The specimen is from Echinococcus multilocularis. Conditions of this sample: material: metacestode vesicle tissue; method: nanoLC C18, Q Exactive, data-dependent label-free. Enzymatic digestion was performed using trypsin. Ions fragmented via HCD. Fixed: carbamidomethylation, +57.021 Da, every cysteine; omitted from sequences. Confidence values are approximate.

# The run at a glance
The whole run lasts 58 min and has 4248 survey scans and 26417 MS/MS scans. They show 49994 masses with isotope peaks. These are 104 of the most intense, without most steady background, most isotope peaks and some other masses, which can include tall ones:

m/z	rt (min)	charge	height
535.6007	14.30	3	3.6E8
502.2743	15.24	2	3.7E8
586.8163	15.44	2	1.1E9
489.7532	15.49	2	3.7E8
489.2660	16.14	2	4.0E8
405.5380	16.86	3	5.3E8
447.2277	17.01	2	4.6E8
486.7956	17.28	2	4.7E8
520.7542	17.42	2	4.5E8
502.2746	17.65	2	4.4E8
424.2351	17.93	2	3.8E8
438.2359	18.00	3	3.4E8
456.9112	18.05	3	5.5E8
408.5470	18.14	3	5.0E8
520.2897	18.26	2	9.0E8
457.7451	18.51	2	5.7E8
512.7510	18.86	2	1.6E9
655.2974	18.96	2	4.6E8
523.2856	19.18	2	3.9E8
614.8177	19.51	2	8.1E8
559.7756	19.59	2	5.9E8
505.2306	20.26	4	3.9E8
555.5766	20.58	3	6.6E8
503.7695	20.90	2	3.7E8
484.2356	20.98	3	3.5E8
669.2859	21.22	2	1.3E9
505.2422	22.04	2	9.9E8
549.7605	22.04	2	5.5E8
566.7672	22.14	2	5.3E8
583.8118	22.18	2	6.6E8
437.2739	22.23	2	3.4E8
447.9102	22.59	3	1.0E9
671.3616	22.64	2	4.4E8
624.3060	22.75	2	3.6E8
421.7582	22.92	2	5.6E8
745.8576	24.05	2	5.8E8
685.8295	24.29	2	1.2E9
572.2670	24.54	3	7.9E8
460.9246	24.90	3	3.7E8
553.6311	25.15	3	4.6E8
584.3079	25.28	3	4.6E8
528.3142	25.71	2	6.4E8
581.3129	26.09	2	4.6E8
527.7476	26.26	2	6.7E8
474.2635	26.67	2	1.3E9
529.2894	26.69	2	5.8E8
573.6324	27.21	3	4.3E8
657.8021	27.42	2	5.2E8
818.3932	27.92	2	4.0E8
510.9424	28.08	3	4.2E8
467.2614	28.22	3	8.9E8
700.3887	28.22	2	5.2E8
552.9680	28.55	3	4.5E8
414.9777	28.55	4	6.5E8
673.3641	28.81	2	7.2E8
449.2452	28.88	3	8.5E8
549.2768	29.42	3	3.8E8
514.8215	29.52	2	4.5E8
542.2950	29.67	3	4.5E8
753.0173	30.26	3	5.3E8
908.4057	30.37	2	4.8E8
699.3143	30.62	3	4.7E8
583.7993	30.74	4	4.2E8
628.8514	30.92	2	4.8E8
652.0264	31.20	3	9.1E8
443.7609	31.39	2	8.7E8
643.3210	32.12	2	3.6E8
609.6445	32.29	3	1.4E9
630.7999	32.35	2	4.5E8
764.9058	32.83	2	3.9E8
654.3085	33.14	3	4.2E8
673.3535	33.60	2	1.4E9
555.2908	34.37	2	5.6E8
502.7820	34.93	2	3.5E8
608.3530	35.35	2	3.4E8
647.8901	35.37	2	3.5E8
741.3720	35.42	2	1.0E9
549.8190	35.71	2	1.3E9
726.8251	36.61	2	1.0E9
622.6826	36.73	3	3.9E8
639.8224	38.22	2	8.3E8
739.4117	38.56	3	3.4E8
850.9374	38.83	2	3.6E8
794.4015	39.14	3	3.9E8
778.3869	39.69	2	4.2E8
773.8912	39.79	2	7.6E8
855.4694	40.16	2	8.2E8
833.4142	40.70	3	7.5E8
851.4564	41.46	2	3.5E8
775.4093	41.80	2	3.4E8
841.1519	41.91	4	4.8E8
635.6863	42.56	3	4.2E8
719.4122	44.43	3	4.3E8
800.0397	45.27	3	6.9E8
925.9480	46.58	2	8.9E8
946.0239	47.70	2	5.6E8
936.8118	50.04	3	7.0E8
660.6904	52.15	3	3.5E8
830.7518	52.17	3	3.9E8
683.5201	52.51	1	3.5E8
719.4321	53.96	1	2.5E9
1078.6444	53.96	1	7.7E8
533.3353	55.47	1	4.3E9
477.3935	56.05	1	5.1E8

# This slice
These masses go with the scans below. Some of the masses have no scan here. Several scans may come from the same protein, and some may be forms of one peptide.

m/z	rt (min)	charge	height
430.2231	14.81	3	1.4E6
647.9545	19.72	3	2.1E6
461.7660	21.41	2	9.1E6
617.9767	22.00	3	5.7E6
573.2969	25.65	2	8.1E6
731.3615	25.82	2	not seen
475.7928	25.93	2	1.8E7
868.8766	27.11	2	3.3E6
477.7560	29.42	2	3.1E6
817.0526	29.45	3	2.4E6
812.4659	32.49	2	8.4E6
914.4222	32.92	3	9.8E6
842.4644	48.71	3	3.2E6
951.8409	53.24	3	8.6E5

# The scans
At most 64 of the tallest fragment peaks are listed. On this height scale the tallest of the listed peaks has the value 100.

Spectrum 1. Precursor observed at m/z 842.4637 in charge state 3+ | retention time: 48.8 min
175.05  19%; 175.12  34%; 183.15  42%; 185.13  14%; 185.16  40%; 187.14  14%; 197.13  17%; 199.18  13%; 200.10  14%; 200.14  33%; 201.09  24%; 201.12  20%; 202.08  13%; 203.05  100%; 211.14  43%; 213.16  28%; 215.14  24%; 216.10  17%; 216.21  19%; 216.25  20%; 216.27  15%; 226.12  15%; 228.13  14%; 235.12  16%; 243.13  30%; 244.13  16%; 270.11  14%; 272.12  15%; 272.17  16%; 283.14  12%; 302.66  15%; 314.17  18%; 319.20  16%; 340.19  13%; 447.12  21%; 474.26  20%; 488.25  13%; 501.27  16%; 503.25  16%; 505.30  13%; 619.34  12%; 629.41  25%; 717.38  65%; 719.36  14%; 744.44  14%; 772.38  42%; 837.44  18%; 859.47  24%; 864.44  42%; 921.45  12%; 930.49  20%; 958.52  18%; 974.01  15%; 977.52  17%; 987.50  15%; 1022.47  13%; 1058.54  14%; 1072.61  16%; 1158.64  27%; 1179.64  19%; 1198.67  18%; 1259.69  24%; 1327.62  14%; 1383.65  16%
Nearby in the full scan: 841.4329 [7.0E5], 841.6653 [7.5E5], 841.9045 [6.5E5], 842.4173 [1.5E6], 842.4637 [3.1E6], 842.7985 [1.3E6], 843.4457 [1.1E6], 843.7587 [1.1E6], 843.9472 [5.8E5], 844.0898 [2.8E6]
Candidates: {"LVTAAYVPLITYNQLFPDSVTAK as its M+1 isotope": "90%"}
Source protein: RNA binding protein 39 (EmuJ_000917200, A0A068YH46)
Fragment assignments:
| m/z | ion |
|---|---|
| 717.38 | y7 |
| 864.44 | y8 |
| 185.16 | a2 |
| 200.14 | y2-H2O |
| 213.16 | b2 |
| 201.12 | y2-NH3 |
| 977.52 | y9 |
| 319.20 | y3 |
| 505.30 | y5 |
| 619.34 | b6 |

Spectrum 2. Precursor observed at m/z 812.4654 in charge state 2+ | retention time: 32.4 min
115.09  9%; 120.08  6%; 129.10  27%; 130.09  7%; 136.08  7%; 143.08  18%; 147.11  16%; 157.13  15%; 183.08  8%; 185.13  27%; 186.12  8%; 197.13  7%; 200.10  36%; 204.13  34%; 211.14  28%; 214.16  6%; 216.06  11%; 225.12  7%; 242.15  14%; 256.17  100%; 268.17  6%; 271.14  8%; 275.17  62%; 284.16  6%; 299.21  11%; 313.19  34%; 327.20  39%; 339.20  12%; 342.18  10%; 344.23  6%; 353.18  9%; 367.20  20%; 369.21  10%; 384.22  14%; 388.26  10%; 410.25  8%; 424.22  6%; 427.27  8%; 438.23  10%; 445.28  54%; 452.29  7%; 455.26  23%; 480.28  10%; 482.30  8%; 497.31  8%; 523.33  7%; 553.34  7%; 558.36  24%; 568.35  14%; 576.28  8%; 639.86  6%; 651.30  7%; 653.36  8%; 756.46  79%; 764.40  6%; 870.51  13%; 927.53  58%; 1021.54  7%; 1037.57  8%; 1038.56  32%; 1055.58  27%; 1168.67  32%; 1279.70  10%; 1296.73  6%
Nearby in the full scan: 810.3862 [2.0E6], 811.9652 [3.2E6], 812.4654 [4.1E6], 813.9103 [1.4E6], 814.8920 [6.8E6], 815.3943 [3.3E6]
Candidates: {"AALAQLQGNPTLGIAGK as its M+1 isotope": "99%"}
Source protein: RNA binding protein 39 (EmuJ_000917200, A0A068YH46)
Fragment assignments:
| m/z | ion |
|---|---|
| 256.17 | b3 |
| 756.46 | y8 |
| 275.17 | y3 |
| 927.53 | y10 |
| 445.28 | y5 |
| 327.20 | b4 |
| 200.10 | internal AQ |
| 313.19 | internal LAQ |
| 204.13 | y2 |
| 1168.67 | y12 |
| 1038.56 | y11-NH3 |
| 1055.58 | y11 |
| 129.10 | y1-H2O |
| 185.13 | internal AL |
| 558.36 | y6 |
| 455.26 | b5 |
| 143.08 | b2 |
| 147.11 | y1 |
| 157.13 | internal AL-CO |
| 568.35 | b6 |
| 242.15 | internal QL |
| 384.22 | internal ALAQ |
| 870.51 | y9 |
| 299.21 | a4 |
| 1279.70 | y13-NH3 |
| 438.23 | b5-NH3 |
| 388.26 | y4 |
| 115.09 | a2 |
| 427.27 | a5 |
| 1037.57 | y11-H2O |
| 482.30 | internal PTLGI |
| 186.12 | y2-H2O |
| 553.34 | internal PTLGIA |
| 130.09 | y1-NH3 |
| 214.16 | internal QL-CO |
| 639.86 | y13-H2O^2+ |
| 1296.73 | y13 |

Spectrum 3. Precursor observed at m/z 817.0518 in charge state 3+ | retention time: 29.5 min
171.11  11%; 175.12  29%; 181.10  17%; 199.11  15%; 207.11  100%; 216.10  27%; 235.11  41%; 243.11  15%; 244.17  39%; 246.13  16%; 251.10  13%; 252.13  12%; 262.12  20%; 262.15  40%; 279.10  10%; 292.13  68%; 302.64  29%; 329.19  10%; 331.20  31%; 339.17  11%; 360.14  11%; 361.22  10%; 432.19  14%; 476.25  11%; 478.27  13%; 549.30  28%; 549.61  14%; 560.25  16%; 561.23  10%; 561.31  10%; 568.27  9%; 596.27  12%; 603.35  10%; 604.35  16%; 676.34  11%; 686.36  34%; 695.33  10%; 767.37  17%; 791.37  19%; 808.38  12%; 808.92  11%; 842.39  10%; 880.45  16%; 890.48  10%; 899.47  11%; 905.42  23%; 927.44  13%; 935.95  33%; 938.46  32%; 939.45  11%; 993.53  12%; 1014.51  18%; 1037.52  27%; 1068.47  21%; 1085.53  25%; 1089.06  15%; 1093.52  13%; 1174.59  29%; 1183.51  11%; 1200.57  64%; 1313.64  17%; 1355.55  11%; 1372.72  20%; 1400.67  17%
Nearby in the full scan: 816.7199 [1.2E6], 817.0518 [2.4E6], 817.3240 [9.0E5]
Candidates: {"SFGANTPTASNSIDADNVHAFSPK as its M+1 isotope": "98%"}
Source protein: Leucine-rich repeat and WD repeat-containing protein 1 (EmuJ_001027400, A0A068YCR0)
Fragment assignments:
| m/z | ion |
|---|---|
| 207.11 | a2 |
| 292.13 | b3 |
| 1200.57 | y11 |
| 235.11 | b2 |
| 244.17 | y2 |
| 686.36 | y6 |
| 935.95 | y18^2+ |
| 331.20 | y3 |
| 549.30 | y5 |
| 216.10 | internal NT |
| 1085.53 | y10 |
| 1014.51 | y9 |
| 1313.64 | y12 |
| 181.10 | internal TP-H2O |
| 1400.67 | y13 |
| 560.25 | b6-H2O |
| 199.11 | internal TP |
| 243.11 | internal GAN |
| 478.27 | y4 |
| 927.44 | y18-NH3^2+ |
| 171.11 | internal TP-CO |
| 899.47 | y8 |
| 561.23 | b6-NH3 |

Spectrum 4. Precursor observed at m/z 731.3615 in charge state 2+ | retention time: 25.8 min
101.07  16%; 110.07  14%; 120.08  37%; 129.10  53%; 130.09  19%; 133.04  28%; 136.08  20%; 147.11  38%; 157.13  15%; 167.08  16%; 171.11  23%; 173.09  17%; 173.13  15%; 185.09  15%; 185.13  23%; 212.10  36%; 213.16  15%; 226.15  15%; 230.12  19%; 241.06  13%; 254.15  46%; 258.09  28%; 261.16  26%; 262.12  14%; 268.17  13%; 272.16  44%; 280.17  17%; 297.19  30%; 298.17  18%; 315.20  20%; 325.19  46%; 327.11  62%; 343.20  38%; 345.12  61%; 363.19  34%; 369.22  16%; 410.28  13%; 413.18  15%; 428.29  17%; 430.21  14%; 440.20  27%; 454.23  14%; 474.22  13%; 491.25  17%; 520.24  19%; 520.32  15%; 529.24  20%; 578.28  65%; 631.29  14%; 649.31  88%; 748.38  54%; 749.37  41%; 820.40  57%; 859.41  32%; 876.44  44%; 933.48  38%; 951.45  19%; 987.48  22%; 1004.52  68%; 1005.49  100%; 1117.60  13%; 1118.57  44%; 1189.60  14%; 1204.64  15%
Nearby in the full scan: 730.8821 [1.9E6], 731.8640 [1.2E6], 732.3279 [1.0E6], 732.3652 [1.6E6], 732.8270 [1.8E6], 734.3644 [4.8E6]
Candidates: {"CPSIAIATQCVNK": "99%"}
Source protein: RNA binding protein 39 (EmuJ_000917200, A0A068YH46)
Fragment assignments:
| m/z | ion |
|---|---|
| 1004.52 | y9 |
| 327.11 | b3-H2O |
| 345.12 | b3 |
| 820.40 | y7 |
| 129.10 | y1-H2O |
| 933.48 | y8 |
| 147.11 | y1 |
| 343.20 | y3-NH3 |
| 133.04 | a1 |
| 440.20 | b4-H2O |
| 261.16 | y2 |
| 529.24 | b5 |
| 130.09 | y1-NH3 |
| 298.17 | internal PSI |
| 280.17 | internal PSI-H2O |
| 101.07 | imm Q |
| 369.22 | internal PSIA |
| 1204.64 | y11 |
| 1117.60 | y10 |
Another precursor seems to contribute: LGTALEQVASQSEK [z=2] - b2 171.11, b3 272.16, y3 363.19, y4 491.25, y5 578.28, y6 649.31, y7 748.38, y8 876.44, y9 1005.49, y10 1118.57, y11 1189.60

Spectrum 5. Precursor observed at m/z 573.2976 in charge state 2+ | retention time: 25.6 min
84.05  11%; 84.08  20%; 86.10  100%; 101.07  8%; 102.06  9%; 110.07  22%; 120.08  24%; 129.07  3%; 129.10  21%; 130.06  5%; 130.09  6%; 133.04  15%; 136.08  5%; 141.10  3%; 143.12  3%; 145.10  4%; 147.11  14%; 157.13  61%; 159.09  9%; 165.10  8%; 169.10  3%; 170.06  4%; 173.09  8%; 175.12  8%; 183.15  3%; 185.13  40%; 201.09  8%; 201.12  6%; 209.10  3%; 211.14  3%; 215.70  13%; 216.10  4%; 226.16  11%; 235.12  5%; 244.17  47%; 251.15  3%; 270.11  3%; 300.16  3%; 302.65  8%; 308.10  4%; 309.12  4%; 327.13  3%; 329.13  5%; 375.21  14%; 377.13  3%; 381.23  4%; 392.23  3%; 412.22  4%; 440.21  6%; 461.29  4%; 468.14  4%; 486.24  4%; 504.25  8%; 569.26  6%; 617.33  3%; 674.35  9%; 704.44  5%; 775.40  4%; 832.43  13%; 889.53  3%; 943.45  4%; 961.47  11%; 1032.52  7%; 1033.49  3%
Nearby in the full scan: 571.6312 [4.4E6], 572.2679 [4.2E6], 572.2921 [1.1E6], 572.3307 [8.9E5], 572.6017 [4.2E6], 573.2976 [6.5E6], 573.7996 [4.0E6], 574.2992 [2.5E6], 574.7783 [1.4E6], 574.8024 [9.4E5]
Candidates: {"LAEGTGLEMPK": "99%"}
Source protein: RNA binding protein 39 (EmuJ_000917200, A0A068YH46)
Fragment assignments:
| m/z | ion |
|---|---|
| 86.10 | imm L/I |
| 157.13 | a2 |
| 244.17 | y2 |
| 185.13 | b2 |
| 129.10 | y1-H2O |
| 84.08 | imm K-NH3 |
| 147.11 | y1 |
| 375.21 | y3 |
| 832.43 | y8 |
| 226.16 | y2-H2O |
| 961.47 | y9 |
| 84.05 | imm E-H2O |
| 674.35 | y6 |
| 102.06 | imm E |
| 201.09 | internal AE |
| 504.25 | y4 |
| 173.09 | internal AE-CO |
| 130.09 | y1-NH3 |
| 943.45 | y9-H2O |
| 216.10 | internal GTG |
| 775.40 | y7 |
| 486.24 | y4-H2O |
| 617.33 | y5 |
| 300.16 | internal GLE |

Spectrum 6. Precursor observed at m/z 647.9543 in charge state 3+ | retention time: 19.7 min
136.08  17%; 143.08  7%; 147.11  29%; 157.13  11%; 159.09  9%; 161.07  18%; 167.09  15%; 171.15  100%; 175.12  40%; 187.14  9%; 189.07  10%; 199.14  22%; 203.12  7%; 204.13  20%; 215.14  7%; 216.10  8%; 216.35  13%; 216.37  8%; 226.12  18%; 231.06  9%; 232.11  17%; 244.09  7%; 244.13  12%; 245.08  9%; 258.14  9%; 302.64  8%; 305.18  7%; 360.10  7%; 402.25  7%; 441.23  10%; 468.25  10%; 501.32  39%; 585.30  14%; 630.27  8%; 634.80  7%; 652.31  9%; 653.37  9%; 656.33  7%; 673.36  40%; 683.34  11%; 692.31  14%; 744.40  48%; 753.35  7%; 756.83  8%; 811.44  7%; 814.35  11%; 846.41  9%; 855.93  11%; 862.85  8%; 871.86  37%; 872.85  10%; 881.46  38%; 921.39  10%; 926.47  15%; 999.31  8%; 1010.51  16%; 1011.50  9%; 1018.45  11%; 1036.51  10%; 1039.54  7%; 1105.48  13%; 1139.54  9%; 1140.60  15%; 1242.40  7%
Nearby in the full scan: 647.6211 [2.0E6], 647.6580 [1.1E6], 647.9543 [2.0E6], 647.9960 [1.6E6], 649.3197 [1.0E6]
Candidates: {"VVDDEDEEEHAGDVQVR as its M+1 isotope": "99%"}
Source protein: Leucine-rich repeat and WD repeat-containing protein 1 (EmuJ_001027400, A0A068YCR0)
Fragment assignments:
| m/z | ion |
|---|---|
| 171.15 | a2 |
| 744.40 | y7 |
| 673.36 | y6 |
| 175.12 | y1 |
| 501.32 | y4 |
| 881.46 | y8 |
| 871.86 | y15^2+ |
| 199.14 | b2 |
| 1010.51 | y9 |
| 692.31 | y12^2+ |
| 814.35 | y14^2+ |
| 921.39 | y16^2+ |
| 441.23 | y8^2+ |
| 1139.54 | y10 |
| 231.06 | internal DD |
| 245.08 | internal DE |
| 862.85 | y15-H2O^2+ |
| 756.83 | y13^2+ |
| 360.10 | internal DDE |
| 402.25 | y3 |
| 244.09 | internal AGD |
| 634.80 | y11^2+ |
| 656.33 | y6-NH3 |

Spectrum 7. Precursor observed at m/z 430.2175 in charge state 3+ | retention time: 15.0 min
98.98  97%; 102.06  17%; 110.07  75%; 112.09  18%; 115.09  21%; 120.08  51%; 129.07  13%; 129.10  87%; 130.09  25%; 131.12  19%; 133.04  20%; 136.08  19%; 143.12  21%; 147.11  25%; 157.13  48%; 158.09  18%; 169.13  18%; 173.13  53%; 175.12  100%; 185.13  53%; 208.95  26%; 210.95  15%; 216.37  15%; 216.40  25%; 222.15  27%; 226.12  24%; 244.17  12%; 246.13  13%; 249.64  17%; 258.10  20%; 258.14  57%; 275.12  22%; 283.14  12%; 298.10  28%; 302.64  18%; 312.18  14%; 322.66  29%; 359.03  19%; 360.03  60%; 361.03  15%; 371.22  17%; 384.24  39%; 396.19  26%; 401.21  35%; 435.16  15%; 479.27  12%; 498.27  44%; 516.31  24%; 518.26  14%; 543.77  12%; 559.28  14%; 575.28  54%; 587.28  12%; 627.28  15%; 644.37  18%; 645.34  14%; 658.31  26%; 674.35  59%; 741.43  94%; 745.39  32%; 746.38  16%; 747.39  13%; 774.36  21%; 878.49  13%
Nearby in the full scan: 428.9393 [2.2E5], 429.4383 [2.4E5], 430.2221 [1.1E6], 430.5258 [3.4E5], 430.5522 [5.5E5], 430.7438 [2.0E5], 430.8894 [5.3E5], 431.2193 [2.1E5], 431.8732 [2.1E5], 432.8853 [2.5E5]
Candidates: {"SRRDEFPPER": "99%"}
Source protein: RNA binding protein 39 (EmuJ_000917200, A0A068YH46)
Fragment assignments:
| m/z | ion |
|---|---|
| 175.12 | y1 |
| 258.14 | b4^2+ |
| 120.08 | imm F |
| 498.27 | y4 |
| 401.21 | y3 |
| 322.66 | b5^2+ |
| 396.19 | b6^2+ |
| 774.36 | b6-NH3 |
| 158.09 | y1-NH3 |
| 112.09 | imm R-NH3 |
| 249.64 | y4^2+ |
| 102.06 | imm E |
| 627.28 | b5-NH3 |
| 645.34 | y5 |

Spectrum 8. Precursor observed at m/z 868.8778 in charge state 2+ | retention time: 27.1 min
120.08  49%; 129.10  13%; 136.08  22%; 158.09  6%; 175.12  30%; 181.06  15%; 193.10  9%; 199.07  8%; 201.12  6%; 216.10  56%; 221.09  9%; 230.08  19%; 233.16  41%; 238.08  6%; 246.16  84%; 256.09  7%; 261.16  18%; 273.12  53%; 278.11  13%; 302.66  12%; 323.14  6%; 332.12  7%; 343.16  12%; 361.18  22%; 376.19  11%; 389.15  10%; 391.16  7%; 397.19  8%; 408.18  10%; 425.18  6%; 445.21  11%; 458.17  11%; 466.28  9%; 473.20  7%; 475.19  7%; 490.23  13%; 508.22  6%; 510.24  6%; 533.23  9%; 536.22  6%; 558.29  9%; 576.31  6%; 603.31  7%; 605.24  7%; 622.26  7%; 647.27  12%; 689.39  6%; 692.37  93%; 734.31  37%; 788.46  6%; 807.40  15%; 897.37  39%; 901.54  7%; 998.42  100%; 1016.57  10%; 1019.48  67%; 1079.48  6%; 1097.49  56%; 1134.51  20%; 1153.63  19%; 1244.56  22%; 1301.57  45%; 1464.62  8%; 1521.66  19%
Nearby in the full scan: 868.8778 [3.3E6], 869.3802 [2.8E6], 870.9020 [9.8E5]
Candidates: {"SQGYGFVTYSNGDDAR": "99%"}
Source protein: RNA binding protein 39 (EmuJ_000917200, A0A068YH46)
Fragment assignments:
| m/z | ion |
|---|---|
| 998.42 | y9 |
| 246.16 | y2 |
| 1097.49 | y10 |
| 216.10 | b2 |
| 273.12 | b3 |
| 120.08 | imm F |
| 1301.57 | y12 |
| 897.37 | y8 |
| 734.31 | y7 |
| 175.12 | y1 |
| 136.08 | imm Y |
| 1244.56 | y11 |
| 361.18 | y3 |
| 1521.66 | y14 |
| 278.11 | internal GYG |
| 647.27 | y6 |
| 221.09 | internal GY |
| 193.10 | internal GY-CO |
| 533.23 | y5 |
| 199.07 | b2-NH3 |
| 256.09 | b3-NH3 |
| 622.26 | b6-H2O |
| 475.19 | b5-H2O |
| 425.18 | internal GYGF |
| 201.12 | internal VT |
| 158.09 | y1-NH3 |
| 1079.48 | y10-H2O |
Another precursor seems to contribute: LDKGAVHDIVLVGGSTR [z=2] - y6 576.31, y7 689.39, y8 788.46, y9 901.54, y10 1016.57, y11 1153.63

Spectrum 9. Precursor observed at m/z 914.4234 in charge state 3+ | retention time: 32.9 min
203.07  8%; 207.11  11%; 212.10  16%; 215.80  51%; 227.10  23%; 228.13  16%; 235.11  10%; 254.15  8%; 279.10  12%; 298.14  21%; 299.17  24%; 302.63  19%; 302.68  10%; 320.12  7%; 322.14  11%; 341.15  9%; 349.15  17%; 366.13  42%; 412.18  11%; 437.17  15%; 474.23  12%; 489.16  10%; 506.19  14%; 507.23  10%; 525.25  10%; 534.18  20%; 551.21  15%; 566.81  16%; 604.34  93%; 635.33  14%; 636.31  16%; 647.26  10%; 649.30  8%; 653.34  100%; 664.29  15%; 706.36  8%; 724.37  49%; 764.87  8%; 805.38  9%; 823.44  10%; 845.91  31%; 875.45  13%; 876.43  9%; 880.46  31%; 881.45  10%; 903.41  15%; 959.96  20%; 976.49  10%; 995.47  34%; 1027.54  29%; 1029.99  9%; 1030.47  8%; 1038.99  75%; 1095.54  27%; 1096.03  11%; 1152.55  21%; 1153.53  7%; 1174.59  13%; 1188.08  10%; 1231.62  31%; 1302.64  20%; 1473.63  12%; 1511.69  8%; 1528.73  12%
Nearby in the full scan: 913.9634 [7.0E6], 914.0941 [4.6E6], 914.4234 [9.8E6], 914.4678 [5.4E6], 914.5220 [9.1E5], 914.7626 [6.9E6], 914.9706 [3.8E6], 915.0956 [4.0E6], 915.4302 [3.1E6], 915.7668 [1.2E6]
Candidates: {"SDYANLSALDNEEADRTGVDLGTTGR as its M+1 isotope": "99%"}
Source protein: RNA binding protein 39 (EmuJ_000917200, A0A068YH46)
Fragment assignments:
| m/z | ion |
|---|---|
| 604.34 | y6 |
| 1038.99 | y20^2+ |
| 724.37 | y14^2+ |
| 366.13 | b3 |
| 995.47 | y19^2+ |
| 845.91 | y16^2+ |
| 1095.54 | y21^2+ |
| 299.17 | internal ANL |
| 1152.55 | y22^2+ |
| 534.18 | b5-NH3 |
| 959.96 | y18^2+ |
| 349.15 | internal YAN |
| 566.81 | y11^2+ |
| 228.13 | internal NL |
| 551.21 | b5 |
| 664.29 | b6 |
| 903.41 | y17^2+ |
| 437.17 | b4 |
| 875.45 | y9 |
| 279.10 | internal DY |
| 474.23 | y5-NH3 |
| 207.11 | internal YA-CO |
| 976.49 | y10 |
| 235.11 | internal YA |
| 1188.08 | y23^2+ |
| 302.68 | y6^2+ |
| 647.26 | b6-NH3 |
| 1029.99 | y20-H2O^2+ |
| 203.07 | b2 |
| 1030.47 | y20-NH3^2+ |

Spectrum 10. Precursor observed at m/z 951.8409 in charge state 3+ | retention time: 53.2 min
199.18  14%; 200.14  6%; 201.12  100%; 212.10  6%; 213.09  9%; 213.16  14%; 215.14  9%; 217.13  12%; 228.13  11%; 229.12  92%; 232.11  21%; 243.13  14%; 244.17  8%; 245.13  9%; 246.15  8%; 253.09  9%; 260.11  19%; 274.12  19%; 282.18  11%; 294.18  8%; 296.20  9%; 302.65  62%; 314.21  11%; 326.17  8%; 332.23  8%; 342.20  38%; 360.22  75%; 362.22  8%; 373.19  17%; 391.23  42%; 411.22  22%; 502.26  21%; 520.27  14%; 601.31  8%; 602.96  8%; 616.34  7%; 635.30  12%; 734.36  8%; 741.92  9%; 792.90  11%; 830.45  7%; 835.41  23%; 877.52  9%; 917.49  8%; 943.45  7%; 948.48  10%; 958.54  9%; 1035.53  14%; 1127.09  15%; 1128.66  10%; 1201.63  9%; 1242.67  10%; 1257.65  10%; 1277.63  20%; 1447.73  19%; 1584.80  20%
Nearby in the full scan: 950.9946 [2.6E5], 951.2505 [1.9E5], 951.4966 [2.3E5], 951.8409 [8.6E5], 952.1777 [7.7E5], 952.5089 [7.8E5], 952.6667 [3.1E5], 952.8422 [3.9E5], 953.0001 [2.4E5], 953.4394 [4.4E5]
Candidates: {"DLICVIETLVLHAVNQSLTVDEPFK": "99%"}
Source protein: Leucine-rich repeat and WD repeat-containing protein 1 (EmuJ_001027400, A0A068YCR0)
Fragment assignments:
| m/z | ion |
|---|---|
| 201.12 | a2 |
| 229.12 | b2 |
| 391.23 | y3 |
| 342.20 | b3 |
| 835.41 | y7 |
| 232.11 | internal CV-CO |
| 1277.63 | y11 |
| 1584.80 | y14 |
| 274.12 | internal IC |
| 1447.73 | y13 |
| 260.11 | internal CV |
| 1127.09 | y20^2+ |
| 243.13 | internal IE |
| 1035.53 | y9 |
| 520.27 | y4 |
| 213.16 | internal VI |
| 635.30 | y5 |
| 217.13 | internal PF-CO |
| 314.21 | a3 |
| 792.90 | y14^2+ |
| 215.14 | internal TL |
| 245.13 | internal PF |
| 601.31 | b5 |
| 294.18 | y2 |
| 734.36 | y6 |

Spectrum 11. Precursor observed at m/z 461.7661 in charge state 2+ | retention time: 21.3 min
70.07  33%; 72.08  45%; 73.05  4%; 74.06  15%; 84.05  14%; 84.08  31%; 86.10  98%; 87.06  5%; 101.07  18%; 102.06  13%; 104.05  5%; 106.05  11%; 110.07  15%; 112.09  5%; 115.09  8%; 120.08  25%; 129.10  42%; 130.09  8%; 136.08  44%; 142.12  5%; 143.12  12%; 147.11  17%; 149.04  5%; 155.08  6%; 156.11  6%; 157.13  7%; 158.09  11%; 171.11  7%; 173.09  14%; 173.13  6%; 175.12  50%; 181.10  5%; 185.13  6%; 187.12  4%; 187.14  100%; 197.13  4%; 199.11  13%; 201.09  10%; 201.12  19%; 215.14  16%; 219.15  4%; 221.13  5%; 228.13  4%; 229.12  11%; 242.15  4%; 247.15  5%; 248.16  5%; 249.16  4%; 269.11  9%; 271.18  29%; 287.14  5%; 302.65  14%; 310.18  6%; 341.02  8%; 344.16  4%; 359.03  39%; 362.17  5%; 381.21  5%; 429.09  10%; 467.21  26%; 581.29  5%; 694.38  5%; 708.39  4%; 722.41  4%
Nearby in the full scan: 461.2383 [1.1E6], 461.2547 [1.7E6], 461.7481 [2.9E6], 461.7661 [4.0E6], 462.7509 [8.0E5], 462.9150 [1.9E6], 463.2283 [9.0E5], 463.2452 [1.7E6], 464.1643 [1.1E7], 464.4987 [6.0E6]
Candidates: {"TILKPTYS": "95%"}
Source protein: RNA binding protein 39 (EmuJ_000917200, A0A068YH46)
Fragment assignments:
| m/z | ion |
|---|---|
| 187.14 | a2 |
| 86.10 | imm L/I |
| 136.08 | imm Y |
| 70.07 | imm P |
| 84.08 | imm K-NH3 |
| 467.21 | y4 |
| 215.14 | b2 |
| 74.06 | a1 |
| 106.05 | y1 |
| 269.11 | y2 |
| 362.17 | internal PTY |
| 344.16 | internal PTY-H2O |
| 708.39 | y6 |
| 197.13 | b2-H2O |

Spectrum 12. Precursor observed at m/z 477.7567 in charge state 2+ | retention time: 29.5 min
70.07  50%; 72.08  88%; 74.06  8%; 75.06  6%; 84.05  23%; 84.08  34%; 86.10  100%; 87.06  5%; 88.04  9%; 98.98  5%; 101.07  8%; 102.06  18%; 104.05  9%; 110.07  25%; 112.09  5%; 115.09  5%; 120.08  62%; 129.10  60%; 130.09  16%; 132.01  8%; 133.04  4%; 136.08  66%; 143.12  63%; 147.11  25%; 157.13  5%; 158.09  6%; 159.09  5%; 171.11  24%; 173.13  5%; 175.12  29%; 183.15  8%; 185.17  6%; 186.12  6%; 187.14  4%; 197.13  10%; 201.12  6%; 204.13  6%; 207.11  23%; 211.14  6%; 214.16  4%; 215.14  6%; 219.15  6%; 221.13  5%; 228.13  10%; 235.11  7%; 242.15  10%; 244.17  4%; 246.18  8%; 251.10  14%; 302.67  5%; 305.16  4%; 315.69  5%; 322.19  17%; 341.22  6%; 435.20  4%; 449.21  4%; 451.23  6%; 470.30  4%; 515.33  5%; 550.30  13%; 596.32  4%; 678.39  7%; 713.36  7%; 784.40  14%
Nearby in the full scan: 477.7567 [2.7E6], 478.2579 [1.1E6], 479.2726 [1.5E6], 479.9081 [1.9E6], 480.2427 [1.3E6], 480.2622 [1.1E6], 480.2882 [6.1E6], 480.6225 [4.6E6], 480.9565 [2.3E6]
Candidates: {"GIAYVEFR": "99%"}
Source protein: RNA binding protein 39 (EmuJ_000917200, A0A068YH46)
Fragment assignments:
| m/z | ion |
|---|---|
| 86.10 | imm L/I |
| 72.08 | imm V |
| 136.08 | imm Y |
| 143.12 | a2 |
| 120.08 | imm F |
| 175.12 | y1 |
| 171.11 | b2 |
| 84.05 | imm E-H2O |
| 207.11 | internal AY-CO |
| 102.06 | imm E |
| 322.19 | y2 |
| 784.40 | y6 |
| 550.30 | y4 |
| 242.15 | b3 |
| 713.36 | y5 |
| 235.11 | internal AY |
| 451.23 | y3 |
| 158.09 | y1-NH3 |
| 112.09 | imm R-NH3 |
| 214.16 | a3 |
| 305.16 | y2-NH3 |

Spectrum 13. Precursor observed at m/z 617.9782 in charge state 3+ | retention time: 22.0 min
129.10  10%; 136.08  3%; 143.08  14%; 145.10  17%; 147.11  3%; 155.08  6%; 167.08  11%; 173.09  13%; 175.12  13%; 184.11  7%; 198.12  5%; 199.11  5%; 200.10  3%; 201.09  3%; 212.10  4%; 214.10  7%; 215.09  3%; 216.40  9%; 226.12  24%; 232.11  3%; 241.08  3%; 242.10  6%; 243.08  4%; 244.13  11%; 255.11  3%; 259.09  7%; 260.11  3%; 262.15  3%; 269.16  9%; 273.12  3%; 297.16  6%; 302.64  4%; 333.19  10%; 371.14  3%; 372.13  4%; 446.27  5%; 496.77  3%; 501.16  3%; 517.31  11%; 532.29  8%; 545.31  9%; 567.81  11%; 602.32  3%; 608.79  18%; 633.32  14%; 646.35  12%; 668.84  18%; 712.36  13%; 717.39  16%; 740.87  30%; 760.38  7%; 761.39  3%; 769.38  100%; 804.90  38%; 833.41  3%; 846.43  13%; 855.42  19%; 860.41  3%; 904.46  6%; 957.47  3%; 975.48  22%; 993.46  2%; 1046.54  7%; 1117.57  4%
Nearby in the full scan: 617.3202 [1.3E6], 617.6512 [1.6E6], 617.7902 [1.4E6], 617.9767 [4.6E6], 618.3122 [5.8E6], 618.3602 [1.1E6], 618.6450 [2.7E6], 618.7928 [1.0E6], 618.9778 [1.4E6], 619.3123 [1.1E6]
Candidates: {"AATAGGSAMAAAYGRPVSSR": "99%"}
Source protein: RNA binding protein 39 (EmuJ_000917200, A0A068YH46)
Fragment assignments:
| m/z | ion |
|---|---|
| 769.38 | y16^2+ |
| 804.90 | y17^2+ |
| 740.87 | y15^2+ |
| 226.12 | b3-H2O |
| 855.42 | y18^2+ |
| 668.84 | y13^2+ |
| 145.10 | internal AT-CO |
| 143.08 | b2 |
| 633.32 | y12^2+ |
| 173.09 | internal AT |
| 175.12 | y1 |
| 712.36 | y14^2+ |
| 244.13 | b3 |
| 567.81 | y11^2+ |
| 545.31 | y5 |
| 532.29 | y10^2+ |
| 760.38 | y16-H2O^2+ |
| 1046.54 | y10-NH3 |
| 155.08 | internal AT-H2O |
| 297.16 | b4-H2O |
| 904.46 | y8-NH3 |
| 1117.57 | y11-NH3 |
| 262.15 | y2 |
| 496.77 | y9^2+ |
| 136.08 | imm Y |
| 273.12 | internal AGGS |
Another precursor seems to contribute: QMEEAEALASR [z=2] - b2 260.11, y3 333.19, y4 446.27, y5 517.31, y6 646.35, y7 717.39, y8 846.43, y9 975.48

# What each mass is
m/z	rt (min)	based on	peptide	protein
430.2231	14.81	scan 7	SRRDEFPPER	RNA binding protein 39 (A0A068YH46)
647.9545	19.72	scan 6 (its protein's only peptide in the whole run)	VVDDEDEEEHAGDVQVR as its M+1 isotope	Leucine-rich repeat and WD repeat-containing protein 1 (A0A068YCR0) (rests on one peptide)
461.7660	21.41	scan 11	TILKPTYS	RNA binding protein 39 (A0A068YH46)
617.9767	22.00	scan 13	AATAGGSAMAAAYGRPVSSR	RNA binding protein 39 (A0A068YH46)
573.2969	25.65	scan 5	LAEGTGLEMPK	RNA binding protein 39 (A0A068YH46)
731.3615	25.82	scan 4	CPSIAIATQCVNK	RNA binding protein 39 (A0A068YH46)
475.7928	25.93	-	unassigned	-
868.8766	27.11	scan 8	SQGYGFVTYSNGDDAR	RNA binding protein 39 (A0A068YH46)
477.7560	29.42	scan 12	GIAYVEFR	RNA binding protein 39 (A0A068YH46)
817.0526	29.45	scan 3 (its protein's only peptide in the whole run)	SFGANTPTASNSIDADNVHAFSPK as its M+1 isotope	Leucine-rich repeat and WD repeat-containing protein 1 (A0A068YCR0) (rests on one peptide)
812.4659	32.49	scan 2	AALAQLQGNPTLGIAGK as its M+1 isotope	RNA binding protein 39 (A0A068YH46)
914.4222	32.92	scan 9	SDYANLSALDNEEADRTGVDLGTTGR as its M+1 isotope	RNA binding protein 39 (A0A068YH46)
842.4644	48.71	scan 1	LVTAAYVPLITYNQLFPDSVTAK as its M+1 isotope	RNA binding protein 39 (A0A068YH46)
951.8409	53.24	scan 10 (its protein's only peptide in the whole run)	DLICVIETLVLHAVNQSLTVDEPFK	Leucine-rich repeat and WD repeat-containing protein 1 (A0A068YCR0) (rests on one peptide)

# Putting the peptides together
- Scans 1, 2, 4, 5, 7, 8, 9, 11, 12 and 13: 10 peptides of RNA binding protein 39 (EmuJ_000917200, A0A068YH46). These scans cover residues 134-143, 219-226, 259-278, 321-336, 361-386, 393-420, 487-499 and 509-539 of its 539 residues.
- Scans 3, 6 and 10: 3 peptides of Leucine-rich repeat and WD repeat-containing protein 1 (EmuJ_001027400, A0A068YCR0). These scans cover residues 1028-1052, 1071-1087 and 1505-1528 of its 1956 residues.